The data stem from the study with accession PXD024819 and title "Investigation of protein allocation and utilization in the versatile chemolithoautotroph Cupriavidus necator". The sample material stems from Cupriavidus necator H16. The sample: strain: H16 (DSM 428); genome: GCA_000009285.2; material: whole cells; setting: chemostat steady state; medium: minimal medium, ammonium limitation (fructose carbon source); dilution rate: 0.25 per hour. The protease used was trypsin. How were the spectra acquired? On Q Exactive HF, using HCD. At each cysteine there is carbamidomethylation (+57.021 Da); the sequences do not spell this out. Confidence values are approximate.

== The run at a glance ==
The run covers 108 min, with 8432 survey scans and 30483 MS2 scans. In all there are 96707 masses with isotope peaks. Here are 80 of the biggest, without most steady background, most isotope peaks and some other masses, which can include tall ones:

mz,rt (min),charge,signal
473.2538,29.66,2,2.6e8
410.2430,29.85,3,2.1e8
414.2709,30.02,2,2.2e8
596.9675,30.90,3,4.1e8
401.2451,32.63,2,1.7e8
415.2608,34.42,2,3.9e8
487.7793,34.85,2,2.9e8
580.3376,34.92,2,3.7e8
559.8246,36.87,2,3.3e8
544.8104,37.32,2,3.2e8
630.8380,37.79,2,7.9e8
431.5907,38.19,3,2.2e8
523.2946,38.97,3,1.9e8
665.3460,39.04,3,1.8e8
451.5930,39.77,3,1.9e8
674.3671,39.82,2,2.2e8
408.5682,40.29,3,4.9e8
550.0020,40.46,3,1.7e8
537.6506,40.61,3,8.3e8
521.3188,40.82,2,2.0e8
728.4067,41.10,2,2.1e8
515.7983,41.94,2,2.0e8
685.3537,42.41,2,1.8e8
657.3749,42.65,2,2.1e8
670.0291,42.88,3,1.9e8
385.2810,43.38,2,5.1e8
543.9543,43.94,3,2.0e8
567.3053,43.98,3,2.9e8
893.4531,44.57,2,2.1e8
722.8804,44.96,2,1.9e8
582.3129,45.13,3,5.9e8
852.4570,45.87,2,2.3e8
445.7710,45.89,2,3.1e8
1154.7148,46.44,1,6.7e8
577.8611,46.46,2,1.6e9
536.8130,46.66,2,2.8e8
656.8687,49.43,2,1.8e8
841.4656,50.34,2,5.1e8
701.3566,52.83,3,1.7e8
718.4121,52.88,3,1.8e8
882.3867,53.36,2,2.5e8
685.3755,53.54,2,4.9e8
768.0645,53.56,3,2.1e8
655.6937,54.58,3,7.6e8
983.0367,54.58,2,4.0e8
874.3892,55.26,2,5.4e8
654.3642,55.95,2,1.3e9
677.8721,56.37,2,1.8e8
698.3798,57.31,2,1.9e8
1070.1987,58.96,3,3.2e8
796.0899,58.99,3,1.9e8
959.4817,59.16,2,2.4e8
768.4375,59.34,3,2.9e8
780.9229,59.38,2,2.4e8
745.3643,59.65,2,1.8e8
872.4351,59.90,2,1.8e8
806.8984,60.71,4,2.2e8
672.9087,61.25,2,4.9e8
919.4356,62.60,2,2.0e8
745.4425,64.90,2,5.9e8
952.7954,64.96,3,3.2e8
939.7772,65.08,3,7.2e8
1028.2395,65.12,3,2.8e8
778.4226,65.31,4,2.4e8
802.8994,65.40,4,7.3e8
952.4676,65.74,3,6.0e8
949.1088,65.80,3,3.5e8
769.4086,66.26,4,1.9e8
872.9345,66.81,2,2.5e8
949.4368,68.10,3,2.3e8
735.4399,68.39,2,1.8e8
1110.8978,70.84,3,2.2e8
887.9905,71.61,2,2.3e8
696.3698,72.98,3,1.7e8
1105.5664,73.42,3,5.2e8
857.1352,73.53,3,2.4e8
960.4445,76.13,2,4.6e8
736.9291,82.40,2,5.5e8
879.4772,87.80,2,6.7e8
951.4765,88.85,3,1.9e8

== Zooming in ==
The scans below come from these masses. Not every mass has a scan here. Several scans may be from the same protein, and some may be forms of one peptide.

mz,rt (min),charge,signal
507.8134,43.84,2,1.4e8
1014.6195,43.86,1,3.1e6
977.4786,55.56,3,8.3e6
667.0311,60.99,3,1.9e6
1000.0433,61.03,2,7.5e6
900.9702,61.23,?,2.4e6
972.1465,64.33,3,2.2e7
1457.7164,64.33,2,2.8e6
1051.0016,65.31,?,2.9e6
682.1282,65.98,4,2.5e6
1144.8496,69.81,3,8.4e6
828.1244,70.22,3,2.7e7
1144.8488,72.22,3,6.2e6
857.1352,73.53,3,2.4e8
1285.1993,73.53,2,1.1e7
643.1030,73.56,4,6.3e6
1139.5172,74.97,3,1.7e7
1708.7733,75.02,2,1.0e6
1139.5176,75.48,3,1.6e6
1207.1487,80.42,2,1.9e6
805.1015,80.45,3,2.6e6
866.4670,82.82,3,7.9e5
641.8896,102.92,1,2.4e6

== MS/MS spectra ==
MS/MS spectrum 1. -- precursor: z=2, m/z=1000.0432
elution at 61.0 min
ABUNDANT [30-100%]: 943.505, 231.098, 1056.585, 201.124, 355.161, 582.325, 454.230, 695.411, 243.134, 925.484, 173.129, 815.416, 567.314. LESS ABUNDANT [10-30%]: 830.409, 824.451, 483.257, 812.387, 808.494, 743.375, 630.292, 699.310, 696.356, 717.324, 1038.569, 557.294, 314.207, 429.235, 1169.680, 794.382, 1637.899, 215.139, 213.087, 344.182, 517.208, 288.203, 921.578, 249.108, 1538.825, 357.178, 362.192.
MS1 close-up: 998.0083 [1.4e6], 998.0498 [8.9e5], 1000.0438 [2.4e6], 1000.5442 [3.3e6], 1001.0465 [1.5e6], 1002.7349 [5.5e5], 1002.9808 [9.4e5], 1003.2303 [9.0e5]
Matched peaks: {"249.108": "y2+ +ET", "362.192": "y3+ +I", "815.416": "y7+", "1169.680": "y10+ +LLK", "201.124": "b2+ +SL", "314.207": "b3+ +L", "429.235": "b4+ +D", "557.294": "b5+ +Q", "717.324": "b6+ +C", "830.409": "b7+ +L", "1056.585": "b9+ +LL", "1538.825": "b13+", "1637.899": "b14+ +V", "231.098": "y2-H2O+", "344.182": "y3-H2O+", "699.310": "b6-H2O+", "925.484": "b8-H2O+", "1038.569": "b9-H2O+", "173.129": "a2+", "215.139": "internal IE-CO", "243.134": "internal IE", "355.161": "internal PEQ", "357.178": "internal LDQ", "454.230": "internal PEQV", "483.257": "internal KPEQ", "517.208": "internal LDQC", "567.314": "internal PEQVI", "696.356": "internal PEQVIE"}
Top candidate: SLLDQCLLLKPEQVIET [very high]
Protein: NAD-reducing hydrogenase HoxS subunit alpha (hoxF, P22317)

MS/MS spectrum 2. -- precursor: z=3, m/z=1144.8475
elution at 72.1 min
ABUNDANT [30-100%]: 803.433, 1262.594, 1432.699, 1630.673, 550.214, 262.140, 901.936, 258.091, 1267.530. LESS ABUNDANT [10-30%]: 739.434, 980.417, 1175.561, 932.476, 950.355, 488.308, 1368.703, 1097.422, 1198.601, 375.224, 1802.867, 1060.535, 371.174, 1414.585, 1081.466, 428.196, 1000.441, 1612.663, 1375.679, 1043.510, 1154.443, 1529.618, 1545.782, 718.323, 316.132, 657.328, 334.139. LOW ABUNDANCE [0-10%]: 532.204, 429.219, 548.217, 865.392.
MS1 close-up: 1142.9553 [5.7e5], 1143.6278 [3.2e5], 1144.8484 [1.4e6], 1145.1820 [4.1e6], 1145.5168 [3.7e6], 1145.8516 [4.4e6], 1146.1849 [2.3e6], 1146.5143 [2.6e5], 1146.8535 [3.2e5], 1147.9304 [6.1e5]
Matched peaks: {"262.140": "y2+ +DK", "375.224": "y3+ +I", "488.308": "y4+ +L", "803.433": "y7+ +PAM[Oxidation]", "932.476": "y8+ +E", "1060.535": "y9+ +Q", "1175.561": "y10+ +D", "1262.594": "y11+ +S", "1375.679": "y12+ +L", "1432.699": "y13+ +G", "1545.782": "y14+ +I", "1802.867": "y16+ +PC", "901.936": "y16++", "334.139": "b3+ +FGE", "550.214": "b5+ +TD", "950.355": "b9+", "1097.422": "b10+ +F", "1154.443": "b11+ +G", "1267.530": "b12+ +L", "1414.585": "b13+ +F", "1529.618": "b14+ +D", "1630.673": "b15+ +T", "739.434": "y7-CH4SO+", "1043.510": "y9-NH3+", "1198.601": "y11-CH4SO+", "1368.703": "y13-CH4SO+", "316.132": "b3-H2O+", "532.204": "b5-H2O+", "1612.663": "b15-H2O+", "258.091": "internal PC", "371.174": "internal PCI", "428.196": "internal PCIG", "429.219": "internal PAM[Oxidation]L", "548.217": "internal PN[Deamidated]GMF", "657.328": "internal PAM[Oxidation]LID"}
Top candidate: FGETDPN[Deamidated]GMFGLFDTPCIGLSDQEPAM[Oxidation]LIDK [high]
Protein: NAD-reducing hydrogenase HoxS subunit alpha (hoxF, P22317)

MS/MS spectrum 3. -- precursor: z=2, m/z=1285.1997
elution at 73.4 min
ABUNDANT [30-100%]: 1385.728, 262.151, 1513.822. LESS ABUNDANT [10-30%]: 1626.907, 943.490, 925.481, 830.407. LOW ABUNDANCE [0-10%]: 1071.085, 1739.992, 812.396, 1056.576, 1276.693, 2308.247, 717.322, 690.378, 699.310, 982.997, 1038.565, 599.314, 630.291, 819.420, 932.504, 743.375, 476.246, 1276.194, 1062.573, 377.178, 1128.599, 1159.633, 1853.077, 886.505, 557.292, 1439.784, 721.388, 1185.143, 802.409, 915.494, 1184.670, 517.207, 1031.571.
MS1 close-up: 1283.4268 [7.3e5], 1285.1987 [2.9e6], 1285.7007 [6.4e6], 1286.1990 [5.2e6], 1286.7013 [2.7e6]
Against scan 1, the neutral mass is about 570.31 Da heavier. The peaks in common include scan 1's b5+, b6+, b7+ and b9+. Shifted by that mass: that scan's y2+ to 819.420 (y7+ here), y3+ to 932.504 (y8+ here), y7+ to 1385.728 (y12+ here), y10+ to 1739.992 (y15+ here).
Matched peaks: {"262.151": "y2+ +SR", "377.178": "y3+ +D", "476.246": "y4+ +V", "690.378": "y6+ +TI", "819.420": "y7+ +E", "932.504": "y8+ +I", "1031.571": "y9+ +V", "1159.633": "y10+ +Q", "1385.728": "y12+ +PE", "1513.822": "y13+ +K", "1626.907": "y14+ +L", "1739.992": "y15+ +L", "1853.077": "y16+ +L", "1071.085": "y18++ +QC", "1128.599": "y19++ +D", "1185.143": "y20++ +L", "557.292": "b5+", "717.322": "b6+ +C", "830.407": "b7+ +L", "943.490": "b8+ +L", "1056.576": "b9+ +L", "1184.670": "b10+ +K", "2308.247": "b20+", "1062.573": "y18-NH3++", "699.310": "b6-H2O+", "812.396": "b7-H2O+", "925.481": "b8-H2O+", "1038.565": "b9-H2O+", "802.409": "a7+", "915.494": "a8+", "1276.194": "precursor-H2O++", "1276.693": "precursor-NH3++", "517.207": "internal LDQC"}
Top candidate: SLLDQCLLLKPEQVIETIVDSR [very high]
Protein: NAD-reducing hydrogenase HoxS subunit alpha (hoxF, P22317)

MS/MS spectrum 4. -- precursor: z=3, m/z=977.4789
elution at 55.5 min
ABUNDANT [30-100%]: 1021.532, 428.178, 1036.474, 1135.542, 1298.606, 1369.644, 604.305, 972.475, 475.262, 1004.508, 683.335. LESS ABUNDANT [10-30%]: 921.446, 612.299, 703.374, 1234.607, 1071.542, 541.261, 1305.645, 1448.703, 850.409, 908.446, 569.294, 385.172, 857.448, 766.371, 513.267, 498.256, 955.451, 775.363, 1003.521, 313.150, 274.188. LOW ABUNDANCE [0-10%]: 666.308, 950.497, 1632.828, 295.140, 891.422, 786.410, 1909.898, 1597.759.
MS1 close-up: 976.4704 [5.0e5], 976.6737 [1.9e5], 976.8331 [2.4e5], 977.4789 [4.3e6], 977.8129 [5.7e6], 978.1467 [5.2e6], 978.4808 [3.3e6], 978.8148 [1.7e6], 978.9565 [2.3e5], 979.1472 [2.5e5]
Matched peaks: {"274.188": "y2+ +VR", "475.262": "y4+ +SN", "604.305": "y5+ +E", "703.374": "y6+ +V", "850.409": "y7+ +M[Oxidation]", "921.446": "y8+ +A", "1036.474": "y9+ +D", "1135.542": "y10+ +V", "1298.606": "y11+ +Y", "1369.644": "y12+ +A", "1597.759": "y14+ +DI", "1909.898": "y17+ +PSQ", "955.451": "y17++", "385.172": "b4+", "498.256": "b5+ +I", "569.294": "b6+ +A", "683.335": "b7+ +N", "908.446": "b10+ +PAG", "1021.532": "b11+ +L", "1448.703": "b15+", "1632.828": "b17+ +IA", "786.410": "y7-CH4SO+", "857.448": "y8-CH4SO+", "972.475": "y9-CH4SO+", "1071.542": "y10-CH4SO+", "1234.607": "y11-CH4SO+", "1305.645": "y12-CH4SO+", "666.308": "b7-NH3+", "891.422": "b10-NH3+", "1003.521": "b11-H2O+", "1004.508": "b11-NH3+", "295.140": "internal PSQ-H2O", "313.150": "internal PSQ", "428.178": "internal PSQD", "541.261": "internal PSQDI", "612.299": "internal PSQDIA"}
Top candidate: SPAEIANPAGLPSQDIAYVDAM[Oxidation]VESNVR [very high]
Protein: NAD-reducing hydrogenase HoxS subunit alpha (hoxF, P22317)

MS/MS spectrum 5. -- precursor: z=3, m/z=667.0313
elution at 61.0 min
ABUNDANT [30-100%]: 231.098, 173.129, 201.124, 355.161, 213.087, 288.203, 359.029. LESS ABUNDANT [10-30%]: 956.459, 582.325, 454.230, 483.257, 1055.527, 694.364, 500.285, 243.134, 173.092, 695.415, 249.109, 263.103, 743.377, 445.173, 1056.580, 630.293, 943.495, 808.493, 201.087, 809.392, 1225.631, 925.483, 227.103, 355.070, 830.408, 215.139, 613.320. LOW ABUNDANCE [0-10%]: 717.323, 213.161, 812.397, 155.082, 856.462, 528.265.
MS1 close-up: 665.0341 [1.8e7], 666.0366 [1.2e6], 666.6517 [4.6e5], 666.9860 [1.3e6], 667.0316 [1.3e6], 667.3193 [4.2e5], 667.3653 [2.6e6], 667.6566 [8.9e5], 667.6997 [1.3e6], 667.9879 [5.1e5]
Same neutral mass as scan 1, at another charge and at about the same time. Recurring here: that scan's b2+, b6+, b7+, b9+ and y2+.
Matched peaks: {"249.109": "y2+ +ET", "201.124": "b2+ +SL", "717.323": "b6+", "830.408": "b7+ +L", "943.495": "b8+ +L", "1056.580": "b9+ +L", "231.098": "y2-H2O+", "812.397": "b7-H2O+", "925.483": "b8-H2O+", "173.129": "a2+", "355.161": "internal PEQ", "454.230": "internal PEQV", "483.257": "internal KPEQ"}
Top candidate: SLLDQCLLLKPEQVIET [high]
Protein: NAD-reducing hydrogenase HoxS subunit alpha (hoxF, P22317)

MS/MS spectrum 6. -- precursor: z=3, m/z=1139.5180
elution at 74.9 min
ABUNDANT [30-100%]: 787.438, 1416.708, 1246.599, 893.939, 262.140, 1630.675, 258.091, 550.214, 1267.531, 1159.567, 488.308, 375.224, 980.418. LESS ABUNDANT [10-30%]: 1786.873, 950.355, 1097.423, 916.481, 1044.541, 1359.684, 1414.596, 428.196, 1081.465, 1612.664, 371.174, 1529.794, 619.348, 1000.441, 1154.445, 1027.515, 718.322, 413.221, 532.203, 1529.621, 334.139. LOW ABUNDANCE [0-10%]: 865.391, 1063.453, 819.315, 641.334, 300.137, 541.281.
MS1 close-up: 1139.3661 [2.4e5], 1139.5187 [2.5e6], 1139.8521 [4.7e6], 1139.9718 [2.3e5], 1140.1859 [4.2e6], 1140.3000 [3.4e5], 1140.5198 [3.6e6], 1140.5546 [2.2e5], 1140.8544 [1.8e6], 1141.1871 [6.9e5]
Compared with scan 2, the neutral mass is about 15.99 Da lighter. Shared peaks include scan 2's b11+, b12+, b13+, b14+, b15+, y2+, y3+ and y4+. Moved by the same mass: scan 2's y7+ to 787.438, y8+ to 916.481, y9+ to 1044.541, y10+ to 1159.567, y11+ to 1246.599.
Matched peaks: {"262.140": "y2+ +DK", "375.224": "y3+ +I", "488.308": "y4+ +L", "619.348": "y5+ +M", "787.438": "y7+ +PA", "916.481": "y8+ +E", "1044.541": "y9+ +Q", "1159.567": "y10+ +D", "1246.599": "y11+ +S", "1359.684": "y12+ +L", "1416.708": "y13+ +G", "1529.794": "y14+ +I", "1786.873": "y16+ +PC", "893.939": "y16++", "334.139": "b3+ +FGE", "550.214": "b5+ +TD", "819.315": "b8+ +PN[Deamidated]G", "950.355": "b9+ +M", "1097.423": "b10+ +F", "1154.445": "b11+ +G", "1267.531": "b12+ +L", "1414.596": "b13+ +F", "1529.621": "b14+ +D", "1630.675": "b15+ +T", "1027.515": "y9-NH3+", "532.203": "b5-H2O+", "1612.664": "b15-H2O+", "258.091": "internal PC", "300.137": "internal PAM", "371.174": "internal PCI", "413.221": "internal PAML", "428.196": "internal PCIG", "541.281": "internal PCIGL", "641.334": "internal PAMLID"}
Top candidate: FGETDPN[Deamidated]GMFGLFDTPCIGLSDQEPAMLIDK [high]
Protein: NAD-reducing hydrogenase HoxS subunit alpha (hoxF, P22317)

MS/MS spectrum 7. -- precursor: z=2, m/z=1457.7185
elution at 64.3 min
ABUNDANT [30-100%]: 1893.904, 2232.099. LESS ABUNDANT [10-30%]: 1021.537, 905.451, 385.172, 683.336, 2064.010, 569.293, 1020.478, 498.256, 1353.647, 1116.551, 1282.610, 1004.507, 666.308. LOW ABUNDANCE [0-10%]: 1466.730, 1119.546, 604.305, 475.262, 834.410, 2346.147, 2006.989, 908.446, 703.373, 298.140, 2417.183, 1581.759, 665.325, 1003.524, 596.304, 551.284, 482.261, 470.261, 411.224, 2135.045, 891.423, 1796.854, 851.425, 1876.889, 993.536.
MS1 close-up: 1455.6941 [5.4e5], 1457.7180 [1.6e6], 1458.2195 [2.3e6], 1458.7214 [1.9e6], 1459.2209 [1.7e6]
Against scan 4, the neutral mass is about 15.99 Da lighter. The peaks in common include scan 4's b5+, b6+, b7+, b10+, b11+, y4+, y5+ and y6+. Shifted by that mass: that scan's y7+ to 834.410, y8+ to 905.451, y9+ to 1020.478, y10+ to 1119.546, y11+ to 1282.610.
Matched peaks: {"475.262": "y4+", "604.305": "y5+ +E", "703.373": "y6+ +V", "834.410": "y7+ +M", "905.451": "y8+ +A", "1020.478": "y9+ +D", "1119.546": "y10+ +V", "1282.610": "y11+ +Y", "1353.647": "y12+ +A", "1466.730": "y13+ +I", "1581.759": "y14+ +D", "1796.854": "y16+ +SQ", "1893.904": "y17+ +P", "2006.989": "y18+ +L", "2064.010": "y19+ +G", "2135.045": "y20+ +A", "2232.099": "y21+ +P", "1116.551": "y21++", "2346.147": "y22+ +N", "2417.183": "y23+ +A", "385.172": "b4+", "498.256": "b5+ +I", "569.293": "b6+ +A", "683.336": "b7+ +N", "851.425": "b9+ +PA", "908.446": "b10+ +G", "1021.537": "b11+ +L", "1876.889": "y17-NH3+", "551.284": "b6-H2O+", "665.325": "b7-H2O+", "666.308": "b7-NH3+", "891.423": "b10-NH3+", "1003.524": "b11-H2O+", "1004.507": "b11-NH3+", "470.261": "a5+", "993.536": "a11+", "298.140": "internal PAE", "411.224": "internal PAEI", "482.261": "internal PAEIA", "596.304": "internal PAEIAN"}
Top candidate: SPAEIANPAGLPSQDIAYVDAMVESNVR [very high]
Protein: NAD-reducing hydrogenase HoxS subunit alpha (hoxF, P22317)

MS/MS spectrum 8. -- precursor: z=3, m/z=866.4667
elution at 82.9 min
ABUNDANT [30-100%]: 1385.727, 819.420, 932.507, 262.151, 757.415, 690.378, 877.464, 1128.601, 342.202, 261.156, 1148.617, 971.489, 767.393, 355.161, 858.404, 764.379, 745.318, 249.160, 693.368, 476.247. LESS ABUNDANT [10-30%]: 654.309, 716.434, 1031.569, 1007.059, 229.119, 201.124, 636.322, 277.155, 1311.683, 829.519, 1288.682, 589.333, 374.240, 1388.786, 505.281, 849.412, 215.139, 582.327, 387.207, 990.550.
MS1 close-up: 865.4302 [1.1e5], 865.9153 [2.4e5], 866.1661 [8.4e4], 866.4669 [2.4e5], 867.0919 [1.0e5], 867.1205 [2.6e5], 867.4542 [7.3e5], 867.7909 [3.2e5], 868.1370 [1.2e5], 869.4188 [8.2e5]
Against scan 3, this peptide measures about 27.99 Da heavier. Recurring here: that scan's y2+, y4+, y6+, y7+, y8+, y9+, y12+ and y19++. Moved by the same mass: scan 3's b6+ to 745.318, b7+ to 858.404, b8+ to 971.489.
Matched peaks: {"262.151": "y2+ +SR", "476.247": "y4+ +VD", "589.333": "y5+ +I", "690.378": "y6+ +T", "819.420": "y7+ +E", "932.507": "y8+ +I", "1031.569": "y9+ +V", "1288.682": "y11+ +EQ", "1385.727": "y12+ +P", "693.368": "y12++", "757.415": "y13++ +K", "1007.059": "y17++", "1128.601": "y19++ +DQ", "229.119": "b2+ +[Formyl]-SL", "342.202": "b3+ +L", "745.318": "b6+ +DQC", "858.404": "b7+ +L", "971.489": "b8+ +L", "636.322": "y11-NH3++", "201.124": "a2+", "215.139": "internal TI", "355.161": "internal PEQ", "387.207": "internal CLL"}
Top candidate: [Formyl]-SLLDQCLLLKPEQVIETIVDSR [moderate]; S[Formyl]LLDQCLLLKPEQVIETIVDSR [very low]
These differ only in where the modification sits.
Protein: NAD-reducing hydrogenase HoxS subunit alpha (hoxF, P22317)

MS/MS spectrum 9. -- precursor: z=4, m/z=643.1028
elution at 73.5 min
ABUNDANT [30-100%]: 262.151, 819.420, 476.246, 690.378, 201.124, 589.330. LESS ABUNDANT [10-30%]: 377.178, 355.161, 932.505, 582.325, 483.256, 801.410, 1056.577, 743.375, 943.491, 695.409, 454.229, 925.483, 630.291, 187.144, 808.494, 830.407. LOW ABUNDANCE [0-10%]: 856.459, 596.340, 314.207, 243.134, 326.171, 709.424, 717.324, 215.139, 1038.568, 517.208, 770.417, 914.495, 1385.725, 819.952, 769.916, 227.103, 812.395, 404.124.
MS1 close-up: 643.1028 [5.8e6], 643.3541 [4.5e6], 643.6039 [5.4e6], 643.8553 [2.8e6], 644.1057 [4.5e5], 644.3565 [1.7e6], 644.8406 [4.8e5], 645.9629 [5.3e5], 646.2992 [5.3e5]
The same neutral mass as scan 3, at another charge and at about the same time. Shared peaks include that scan's b9+, y2+, y3+, y4+, y6+, y7+, y8+ and y12+.
Matched peaks: {"262.151": "y2+ +SR", "377.178": "y3+ +D", "476.246": "y4+ +V", "589.330": "y5+ +I", "690.378": "y6+ +T", "819.420": "y7+ +E", "932.505": "y8+ +I", "1385.725": "y12+", "201.124": "b2+ +SL", "314.207": "b3+ +L", "717.324": "b6+ +DQC", "830.407": "b7+ +L", "943.491": "b8+ +L", "1056.577": "b9+ +L", "769.916": "b13++", "801.410": "y7-H2O+", "914.495": "y8-H2O+", "812.395": "b7-H2O+", "925.483": "b8-H2O+", "1038.568": "b9-H2O+", "187.144": "internal TI-CO", "215.139": "internal TI", "227.103": "internal PE", "243.134": "internal IE", "355.161": "internal PEQ", "404.124": "internal DQC", "454.229": "internal PEQV", "483.256": "internal KPEQ", "517.208": "internal LDQC", "770.417": "b13++ isotope"}
Top candidate: SLLDQCLLLKPEQVIETIVDSR [very high]
Protein: NAD-reducing hydrogenase HoxS subunit alpha (hoxF, P22317)

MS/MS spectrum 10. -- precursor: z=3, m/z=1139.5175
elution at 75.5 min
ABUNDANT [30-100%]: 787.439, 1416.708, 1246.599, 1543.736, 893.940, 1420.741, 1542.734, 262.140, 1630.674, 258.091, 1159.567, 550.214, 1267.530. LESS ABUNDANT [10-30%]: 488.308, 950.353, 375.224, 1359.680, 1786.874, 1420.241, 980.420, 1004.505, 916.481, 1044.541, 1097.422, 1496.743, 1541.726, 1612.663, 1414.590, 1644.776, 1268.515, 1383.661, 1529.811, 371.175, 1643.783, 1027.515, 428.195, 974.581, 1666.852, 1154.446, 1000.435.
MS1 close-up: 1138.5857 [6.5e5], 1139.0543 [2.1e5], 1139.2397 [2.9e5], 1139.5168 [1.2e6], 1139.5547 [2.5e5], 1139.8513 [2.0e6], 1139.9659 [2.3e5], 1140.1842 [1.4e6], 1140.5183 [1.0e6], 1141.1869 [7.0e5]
Same precursor as scan 6. Shared peaks include scan 6's y8+, y9+, y10+, y11+, y12+, y13+, y16+ and y16++.
Matched peaks: {"262.140": "y2+ +DK", "375.224": "y3+ +I", "488.308": "y4+ +L", "787.439": "y7+ +PAM", "916.481": "y8+ +E", "1044.541": "y9+ +Q", "1159.567": "y10+ +D", "1246.599": "y11+ +S", "1359.680": "y12+ +L", "1416.708": "y13+ +G", "1786.874": "y16+ +PCI", "893.940": "y16++", "550.214": "b5+", "950.353": "b9+", "1097.422": "b10+ +F", "1154.446": "b11+ +G", "1267.530": "b12+ +L", "1414.590": "b13+ +F", "1630.674": "b15+ +DT", "1027.515": "y9-NH3+", "1612.663": "b15-H2O+", "258.091": "internal PC", "371.175": "internal PCI", "428.195": "internal PCIG"}
Top candidate: FGETDPN[Deamidated]GMFGLFDTPCIGLSDQEPAMLIDK [high]
Protein: NAD-reducing hydrogenase HoxS subunit alpha (hoxF, P22317)

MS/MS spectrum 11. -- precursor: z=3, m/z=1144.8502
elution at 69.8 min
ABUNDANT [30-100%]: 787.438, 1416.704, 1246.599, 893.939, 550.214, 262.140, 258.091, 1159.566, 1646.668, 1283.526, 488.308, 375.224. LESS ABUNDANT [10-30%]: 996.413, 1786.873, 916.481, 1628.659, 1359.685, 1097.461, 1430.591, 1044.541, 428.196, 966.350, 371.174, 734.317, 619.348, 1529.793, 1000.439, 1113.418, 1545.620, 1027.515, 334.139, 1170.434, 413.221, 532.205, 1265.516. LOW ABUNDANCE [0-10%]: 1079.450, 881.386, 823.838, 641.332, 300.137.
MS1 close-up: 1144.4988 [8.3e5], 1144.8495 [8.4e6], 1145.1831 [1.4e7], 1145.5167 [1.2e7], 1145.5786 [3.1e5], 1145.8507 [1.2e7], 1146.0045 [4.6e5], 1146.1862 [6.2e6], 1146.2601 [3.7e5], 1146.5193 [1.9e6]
The same precursor as scan 2, but 2 min earlier. A modification may sit on another residue here, which would move the fragments between the two sites. The peaks in common include scan 2's b3+, b5+, y2+, y3+ and y4+.
Matched peaks: {"262.140": "y2+ +DK", "375.224": "y3+ +I", "488.308": "y4+ +L", "619.348": "y5+ +M", "787.438": "y7+ +PA", "916.481": "y8+ +E", "1044.541": "y9+ +Q", "1159.566": "y10+ +D", "1246.599": "y11+ +S", "1359.685": "y12+ +L", "1416.704": "y13+ +G", "1529.793": "y14+ +I", "1786.873": "y16+ +PC", "893.939": "y16++", "334.139": "b3+ +FGE", "550.214": "b5+ +TD", "966.350": "b9+", "1113.418": "b10+ +F", "1170.434": "b11+ +G", "1283.526": "b12+ +L", "1430.591": "b13+ +F", "1545.620": "b14+ +D", "1646.668": "b15+ +T", "1027.515": "y9-NH3+", "532.205": "b5-H2O+", "1265.516": "b12-H2O+", "1628.659": "b15-H2O+", "258.091": "internal PC", "300.137": "internal PAM", "371.174": "internal PCI", "413.221": "internal PAML", "428.196": "internal PCIG", "641.332": "internal PAMLID"}
Top candidate: FGETDPN[Deamidated]GM[Oxidation]FGLFDTPCIGLSDQEPAMLIDK [high]
Protein: NAD-reducing hydrogenase HoxS subunit alpha (hoxF, P22317)

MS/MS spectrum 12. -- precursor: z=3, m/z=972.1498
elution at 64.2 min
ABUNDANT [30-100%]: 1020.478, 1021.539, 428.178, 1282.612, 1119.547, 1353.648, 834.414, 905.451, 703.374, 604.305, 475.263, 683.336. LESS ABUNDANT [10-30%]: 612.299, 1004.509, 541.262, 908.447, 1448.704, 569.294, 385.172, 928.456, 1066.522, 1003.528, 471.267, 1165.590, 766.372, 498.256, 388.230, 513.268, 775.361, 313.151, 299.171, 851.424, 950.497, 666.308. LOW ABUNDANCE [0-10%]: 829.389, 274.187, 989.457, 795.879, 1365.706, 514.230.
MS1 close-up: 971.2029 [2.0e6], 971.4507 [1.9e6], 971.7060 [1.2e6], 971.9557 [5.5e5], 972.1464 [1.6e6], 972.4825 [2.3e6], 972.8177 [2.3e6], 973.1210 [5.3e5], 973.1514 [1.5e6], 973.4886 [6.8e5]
The same neutral mass as scan 7, at another charge and at about the same time. Recurring here: scan 7's y5+, y6+, y7+, y8+, y9+, y10+, y11+ and y12+.
Matched peaks: {"274.187": "y2+ +VR", "388.230": "y3+ +N", "475.263": "y4+ +S", "604.305": "y5+ +E", "703.374": "y6+ +V", "834.414": "y7+ +M", "905.451": "y8+ +A", "1020.478": "y9+ +D", "1119.547": "y10+ +V", "1282.612": "y11+ +Y", "1353.648": "y12+ +A", "385.172": "b4+", "498.256": "b5+ +I", "569.294": "b6+ +A", "683.336": "b7+ +N", "851.424": "b9+ +PA", "908.447": "b10+ +G", "1021.539": "b11+ +L", "1448.704": "b15+", "666.308": "b7-NH3+", "1003.528": "b11-H2O+", "1004.509": "b11-NH3+", "299.171": "internal IAN", "313.151": "internal PSQ", "428.178": "internal PSQD", "541.262": "internal PSQDI", "612.299": "internal PSQDIA"}
Top candidate: SPAEIANPAGLPSQDIAYVDAMVESNVR [very high]
Protein: NAD-reducing hydrogenase HoxS subunit alpha (hoxF, P22317)

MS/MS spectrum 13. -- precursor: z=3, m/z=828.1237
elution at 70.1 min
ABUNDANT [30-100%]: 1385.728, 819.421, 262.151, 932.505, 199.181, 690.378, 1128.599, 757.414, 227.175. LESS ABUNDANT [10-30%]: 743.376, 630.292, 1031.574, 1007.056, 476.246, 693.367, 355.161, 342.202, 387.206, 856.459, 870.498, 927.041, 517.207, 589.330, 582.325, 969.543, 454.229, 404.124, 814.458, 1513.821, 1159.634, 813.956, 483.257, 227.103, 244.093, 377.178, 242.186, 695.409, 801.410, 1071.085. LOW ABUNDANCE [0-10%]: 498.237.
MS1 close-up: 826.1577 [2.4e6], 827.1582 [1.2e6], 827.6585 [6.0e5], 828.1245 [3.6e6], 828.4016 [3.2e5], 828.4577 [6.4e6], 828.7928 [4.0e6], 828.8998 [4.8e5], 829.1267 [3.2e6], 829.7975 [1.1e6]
Compared with scan 9, this peptide measures about 87.03 Da lighter. Recurring here: scan 9's y2+, y3+, y4+, y5+, y6+, y7+, y8+ and y12+. Shifted by that mass: that scan's b3+ to 227.175 (b2+ here), b6+ to 630.292 (b5+ here), b7+ to 743.376 (b6+ here), b8+ to 856.459 (b7+ here), b9+ to 969.543 (b8+ here).
Matched peaks: {"262.151": "y2+ +SR", "377.178": "y3+ +D", "476.246": "y4+ +V", "589.330": "y5+ +I", "690.378": "y6+ +T", "819.421": "y7+ +E", "932.505": "y8+ +I", "1031.574": "y9+ +V", "1159.634": "y10+ +Q", "1385.728": "y12+ +PE", "693.367": "y12++", "1513.821": "y13+ +K", "757.414": "y13++", "813.956": "y14++ +L", "870.498": "y15++ +L", "927.041": "y16++ +L", "1007.056": "y17++ +C", "1071.085": "y18++ +Q", "1128.599": "y19++ +D", "227.175": "b2+ +LL", "342.202": "b3+ +D", "630.292": "b5+ +QC", "743.376": "b6+ +L", "856.459": "b7+ +L", "969.543": "b8+ +L", "801.410": "y7-H2O+", "199.181": "a2+", "227.103": "internal PE", "242.186": "internal LK", "244.093": "internal DQ", "355.161": "internal PEQ", "387.206": "internal CLL", "404.124": "internal DQC", "454.229": "internal PEQV", "483.257": "internal KPEQ", "517.207": "internal LDQC", "814.458": "y14++ isotope"}
Top candidate: LLDQCLLLKPEQVIETIVDSR [very high]
Protein: NAD-reducing hydrogenase HoxS subunit alpha (hoxF, P22317)

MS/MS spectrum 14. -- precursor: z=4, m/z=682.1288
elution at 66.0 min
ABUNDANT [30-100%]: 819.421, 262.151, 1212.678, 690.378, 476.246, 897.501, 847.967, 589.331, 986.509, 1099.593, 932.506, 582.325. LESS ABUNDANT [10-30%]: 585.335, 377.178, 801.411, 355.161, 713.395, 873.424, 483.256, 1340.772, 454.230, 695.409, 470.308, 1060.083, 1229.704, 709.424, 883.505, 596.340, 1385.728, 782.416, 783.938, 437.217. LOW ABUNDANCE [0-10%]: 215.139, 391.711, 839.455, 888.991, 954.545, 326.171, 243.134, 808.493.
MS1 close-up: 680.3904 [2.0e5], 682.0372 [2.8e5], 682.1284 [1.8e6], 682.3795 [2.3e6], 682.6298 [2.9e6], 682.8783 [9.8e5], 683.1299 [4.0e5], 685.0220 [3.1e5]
Against scan 3, this peptide measures about 156.10 Da heavier. Shared peaks include scan 3's y2+, y3+, y4+, y6+, y7+, y8+ and y12+. Moved by the same mass: scan 3's b5+ to 713.395 (b6+ here), b6+ to 873.424 (b7+ here), b7+ to 986.509 (b8+ here), b8+ to 1099.593 (b9+ here), b9+ to 1212.678 (b10+ here).
Matched peaks: {"262.151": "y2+ +SR", "377.178": "y3+ +D", "476.246": "y4+ +V", "589.331": "y5+ +I", "690.378": "y6+ +T", "819.421": "y7+ +E", "932.506": "y8+ +I", "1385.728": "y12+", "470.308": "b4+", "585.335": "b5+ +D", "713.395": "b6+ +Q", "873.424": "b7+ +C", "437.217": "b7++", "986.509": "b8+ +L", "1099.593": "b9+ +L", "1212.678": "b10+ +L", "1340.772": "b11+ +K", "783.938": "b13++ +PE", "847.967": "b14++ +Q", "897.501": "b15++ +V", "801.411": "y7-H2O+", "839.455": "b14-NH3++", "888.991": "b15-NH3++", "1060.083": "b18-H2O++", "215.139": "internal TI", "243.134": "internal IE", "355.161": "internal PEQ", "454.230": "internal PEQV", "483.256": "internal KPEQ"}
Top candidate: RSLLDQCLLLKPEQVIETIVDSR [very high]
Protein: NAD-reducing hydrogenase HoxS subunit alpha (hoxF, P22317)

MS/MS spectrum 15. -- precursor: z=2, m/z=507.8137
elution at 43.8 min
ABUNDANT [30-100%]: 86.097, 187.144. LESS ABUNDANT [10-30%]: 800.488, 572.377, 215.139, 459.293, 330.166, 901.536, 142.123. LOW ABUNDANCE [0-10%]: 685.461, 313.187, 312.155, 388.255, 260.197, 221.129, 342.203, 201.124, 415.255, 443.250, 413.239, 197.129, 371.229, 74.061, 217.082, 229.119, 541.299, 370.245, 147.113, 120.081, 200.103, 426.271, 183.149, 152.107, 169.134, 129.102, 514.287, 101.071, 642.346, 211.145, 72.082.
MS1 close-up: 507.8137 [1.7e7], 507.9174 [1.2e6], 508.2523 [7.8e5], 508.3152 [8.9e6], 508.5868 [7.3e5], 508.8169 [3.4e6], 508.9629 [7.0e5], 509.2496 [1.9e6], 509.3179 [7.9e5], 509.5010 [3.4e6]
Matched peaks: {"147.113": "y1+ +K", "260.197": "y2+ +L", "388.255": "y3+ +Q", "459.293": "y4+ +A", "572.377": "y5+ +I", "685.461": "y6+ +I", "800.488": "y7+ +D", "901.536": "y8+ +T", "215.139": "b2+ +IT", "330.166": "b3+ +D", "443.250": "b4+ +I", "129.102": "y1-H2O+", "370.245": "y3-H2O+", "371.229": "y3-NH3+", "197.129": "b2-H2O+", "312.155": "b3-H2O+", "187.144": "a2+", "415.255": "a4+", "200.103": "internal AQ", "201.124": "internal DI-CO", "217.082": "internal TD", "229.119": "internal DI", "313.187": "internal IAQ", "342.203": "internal DII", "413.239": "internal DIIA", "426.271": "internal IIAQ", "74.061": "immonium T", "86.097": "immonium L/I", "101.071": "immonium Q"}
Top candidate: ITDIIAQLK [very high]
Protein: NAD-reducing hydrogenase HoxS subunit alpha (hoxF, P22317)

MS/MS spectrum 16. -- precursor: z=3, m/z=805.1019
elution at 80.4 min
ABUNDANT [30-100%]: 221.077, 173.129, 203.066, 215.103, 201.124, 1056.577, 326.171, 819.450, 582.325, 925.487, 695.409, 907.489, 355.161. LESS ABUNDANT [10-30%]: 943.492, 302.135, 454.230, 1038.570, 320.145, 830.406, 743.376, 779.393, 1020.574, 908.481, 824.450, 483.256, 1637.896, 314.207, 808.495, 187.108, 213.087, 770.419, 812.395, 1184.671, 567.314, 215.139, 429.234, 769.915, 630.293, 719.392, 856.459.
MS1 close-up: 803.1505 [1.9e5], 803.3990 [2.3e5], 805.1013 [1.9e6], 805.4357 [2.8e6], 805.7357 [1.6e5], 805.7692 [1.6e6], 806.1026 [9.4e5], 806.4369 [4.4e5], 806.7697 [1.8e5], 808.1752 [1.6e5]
Relative to scan 9, the neutral mass is about 156.10 Da lighter. Shared peaks include that scan's b2+, b3+, b7+, b8+, b9+ and b13++. Shifted by that mass: scan 9's y3+ to 221.077 (y2+ here), y4+ to 320.145 (y3+ here).
Matched peaks: {"221.077": "y2+ +DS", "320.145": "y3+ +V", "201.124": "b2+ +SL", "314.207": "b3+ +L", "429.234": "b4+ +D", "830.406": "b7+ +QCL", "943.492": "b8+ +L", "1056.577": "b9+ +L", "1184.671": "b10+ +K", "769.915": "b13++ +PEQ", "1637.896": "b14+ +V", "819.450": "b14++", "203.066": "y2-H2O+", "302.135": "y3-H2O+", "812.395": "b7-H2O+", "925.487": "b8-H2O+", "1038.570": "b9-H2O+", "173.129": "a2+", "187.108": "internal VD-CO", "215.103": "internal VD", "215.139": "internal TI", "355.161": "internal PEQ", "454.230": "internal PEQV", "483.256": "internal KPEQ", "567.314": "internal PEQVI", "770.419": "b13++ isotope"}
Top candidate: SLLDQCLLLKPEQVIETIVDS [very high]
Protein: NAD-reducing hydrogenase HoxS subunit alpha (hoxF, P22317)

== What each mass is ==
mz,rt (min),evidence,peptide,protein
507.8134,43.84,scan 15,ITDIIAQLK,hoxF
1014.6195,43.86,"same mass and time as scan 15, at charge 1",ITDIIAQLK,hoxF
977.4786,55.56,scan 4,SPAEIANPAGLPSQDIAYVDAM[Oxidation]VESNVR,hoxF
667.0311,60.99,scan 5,SLLDQCLLLKPEQVIET,hoxF
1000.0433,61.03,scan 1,SLLDQCLLLKPEQVIET,hoxF
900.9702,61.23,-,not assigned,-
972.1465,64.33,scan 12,SPAEIANPAGLPSQDIAYVDAMVESNVR,hoxF
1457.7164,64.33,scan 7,SPAEIANPAGLPSQDIAYVDAMVESNVR,hoxF
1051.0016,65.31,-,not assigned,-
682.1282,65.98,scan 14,RSLLDQCLLLKPEQVIETIVDSR,hoxF
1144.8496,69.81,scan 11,FGETDPN[Deamidated]GM[Oxidation]FGLFDTPCIGLSDQEPAMLIDK,hoxF
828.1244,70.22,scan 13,LLDQCLLLKPEQVIETIVDSR,hoxF
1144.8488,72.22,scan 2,FGETDPN[Deamidated]GMFGLFDTPCIGLSDQEPAM[Oxidation]LIDK,hoxF
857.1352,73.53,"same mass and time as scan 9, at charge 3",SLLDQCLLLKPEQVIETIVDSR,hoxF
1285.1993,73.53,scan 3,SLLDQCLLLKPEQVIETIVDSR,hoxF
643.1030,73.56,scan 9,SLLDQCLLLKPEQVIETIVDSR,hoxF
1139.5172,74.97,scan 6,FGETDPN[Deamidated]GMFGLFDTPCIGLSDQEPAMLIDK,hoxF
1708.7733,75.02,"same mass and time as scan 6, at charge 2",FGETDPN[Deamidated]GMFGLFDTPCIGLSDQEPAMLIDK,hoxF
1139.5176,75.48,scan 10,FGETDPN[Deamidated]GMFGLFDTPCIGLSDQEPAMLIDK,hoxF
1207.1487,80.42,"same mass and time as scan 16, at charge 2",SLLDQCLLLKPEQVIETIVDS,hoxF
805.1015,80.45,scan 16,SLLDQCLLLKPEQVIETIVDS,hoxF
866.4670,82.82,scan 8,[Formyl]-SLLDQCLLLKPEQVIETIVDSR (site uncertain),hoxF
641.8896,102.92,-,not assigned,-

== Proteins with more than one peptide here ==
- Scans 1, 2, 3, 4, 5, 6, 7, 8, 9, 10, 11, 12, 13, 14, 15 and 16: 8 peptides of NAD-reducing hydrogenase HoxS subunit alpha (hoxF, P22317). These scans cover residues 100-130, 141-149, 153-180 and 194-216 of its 602 residues.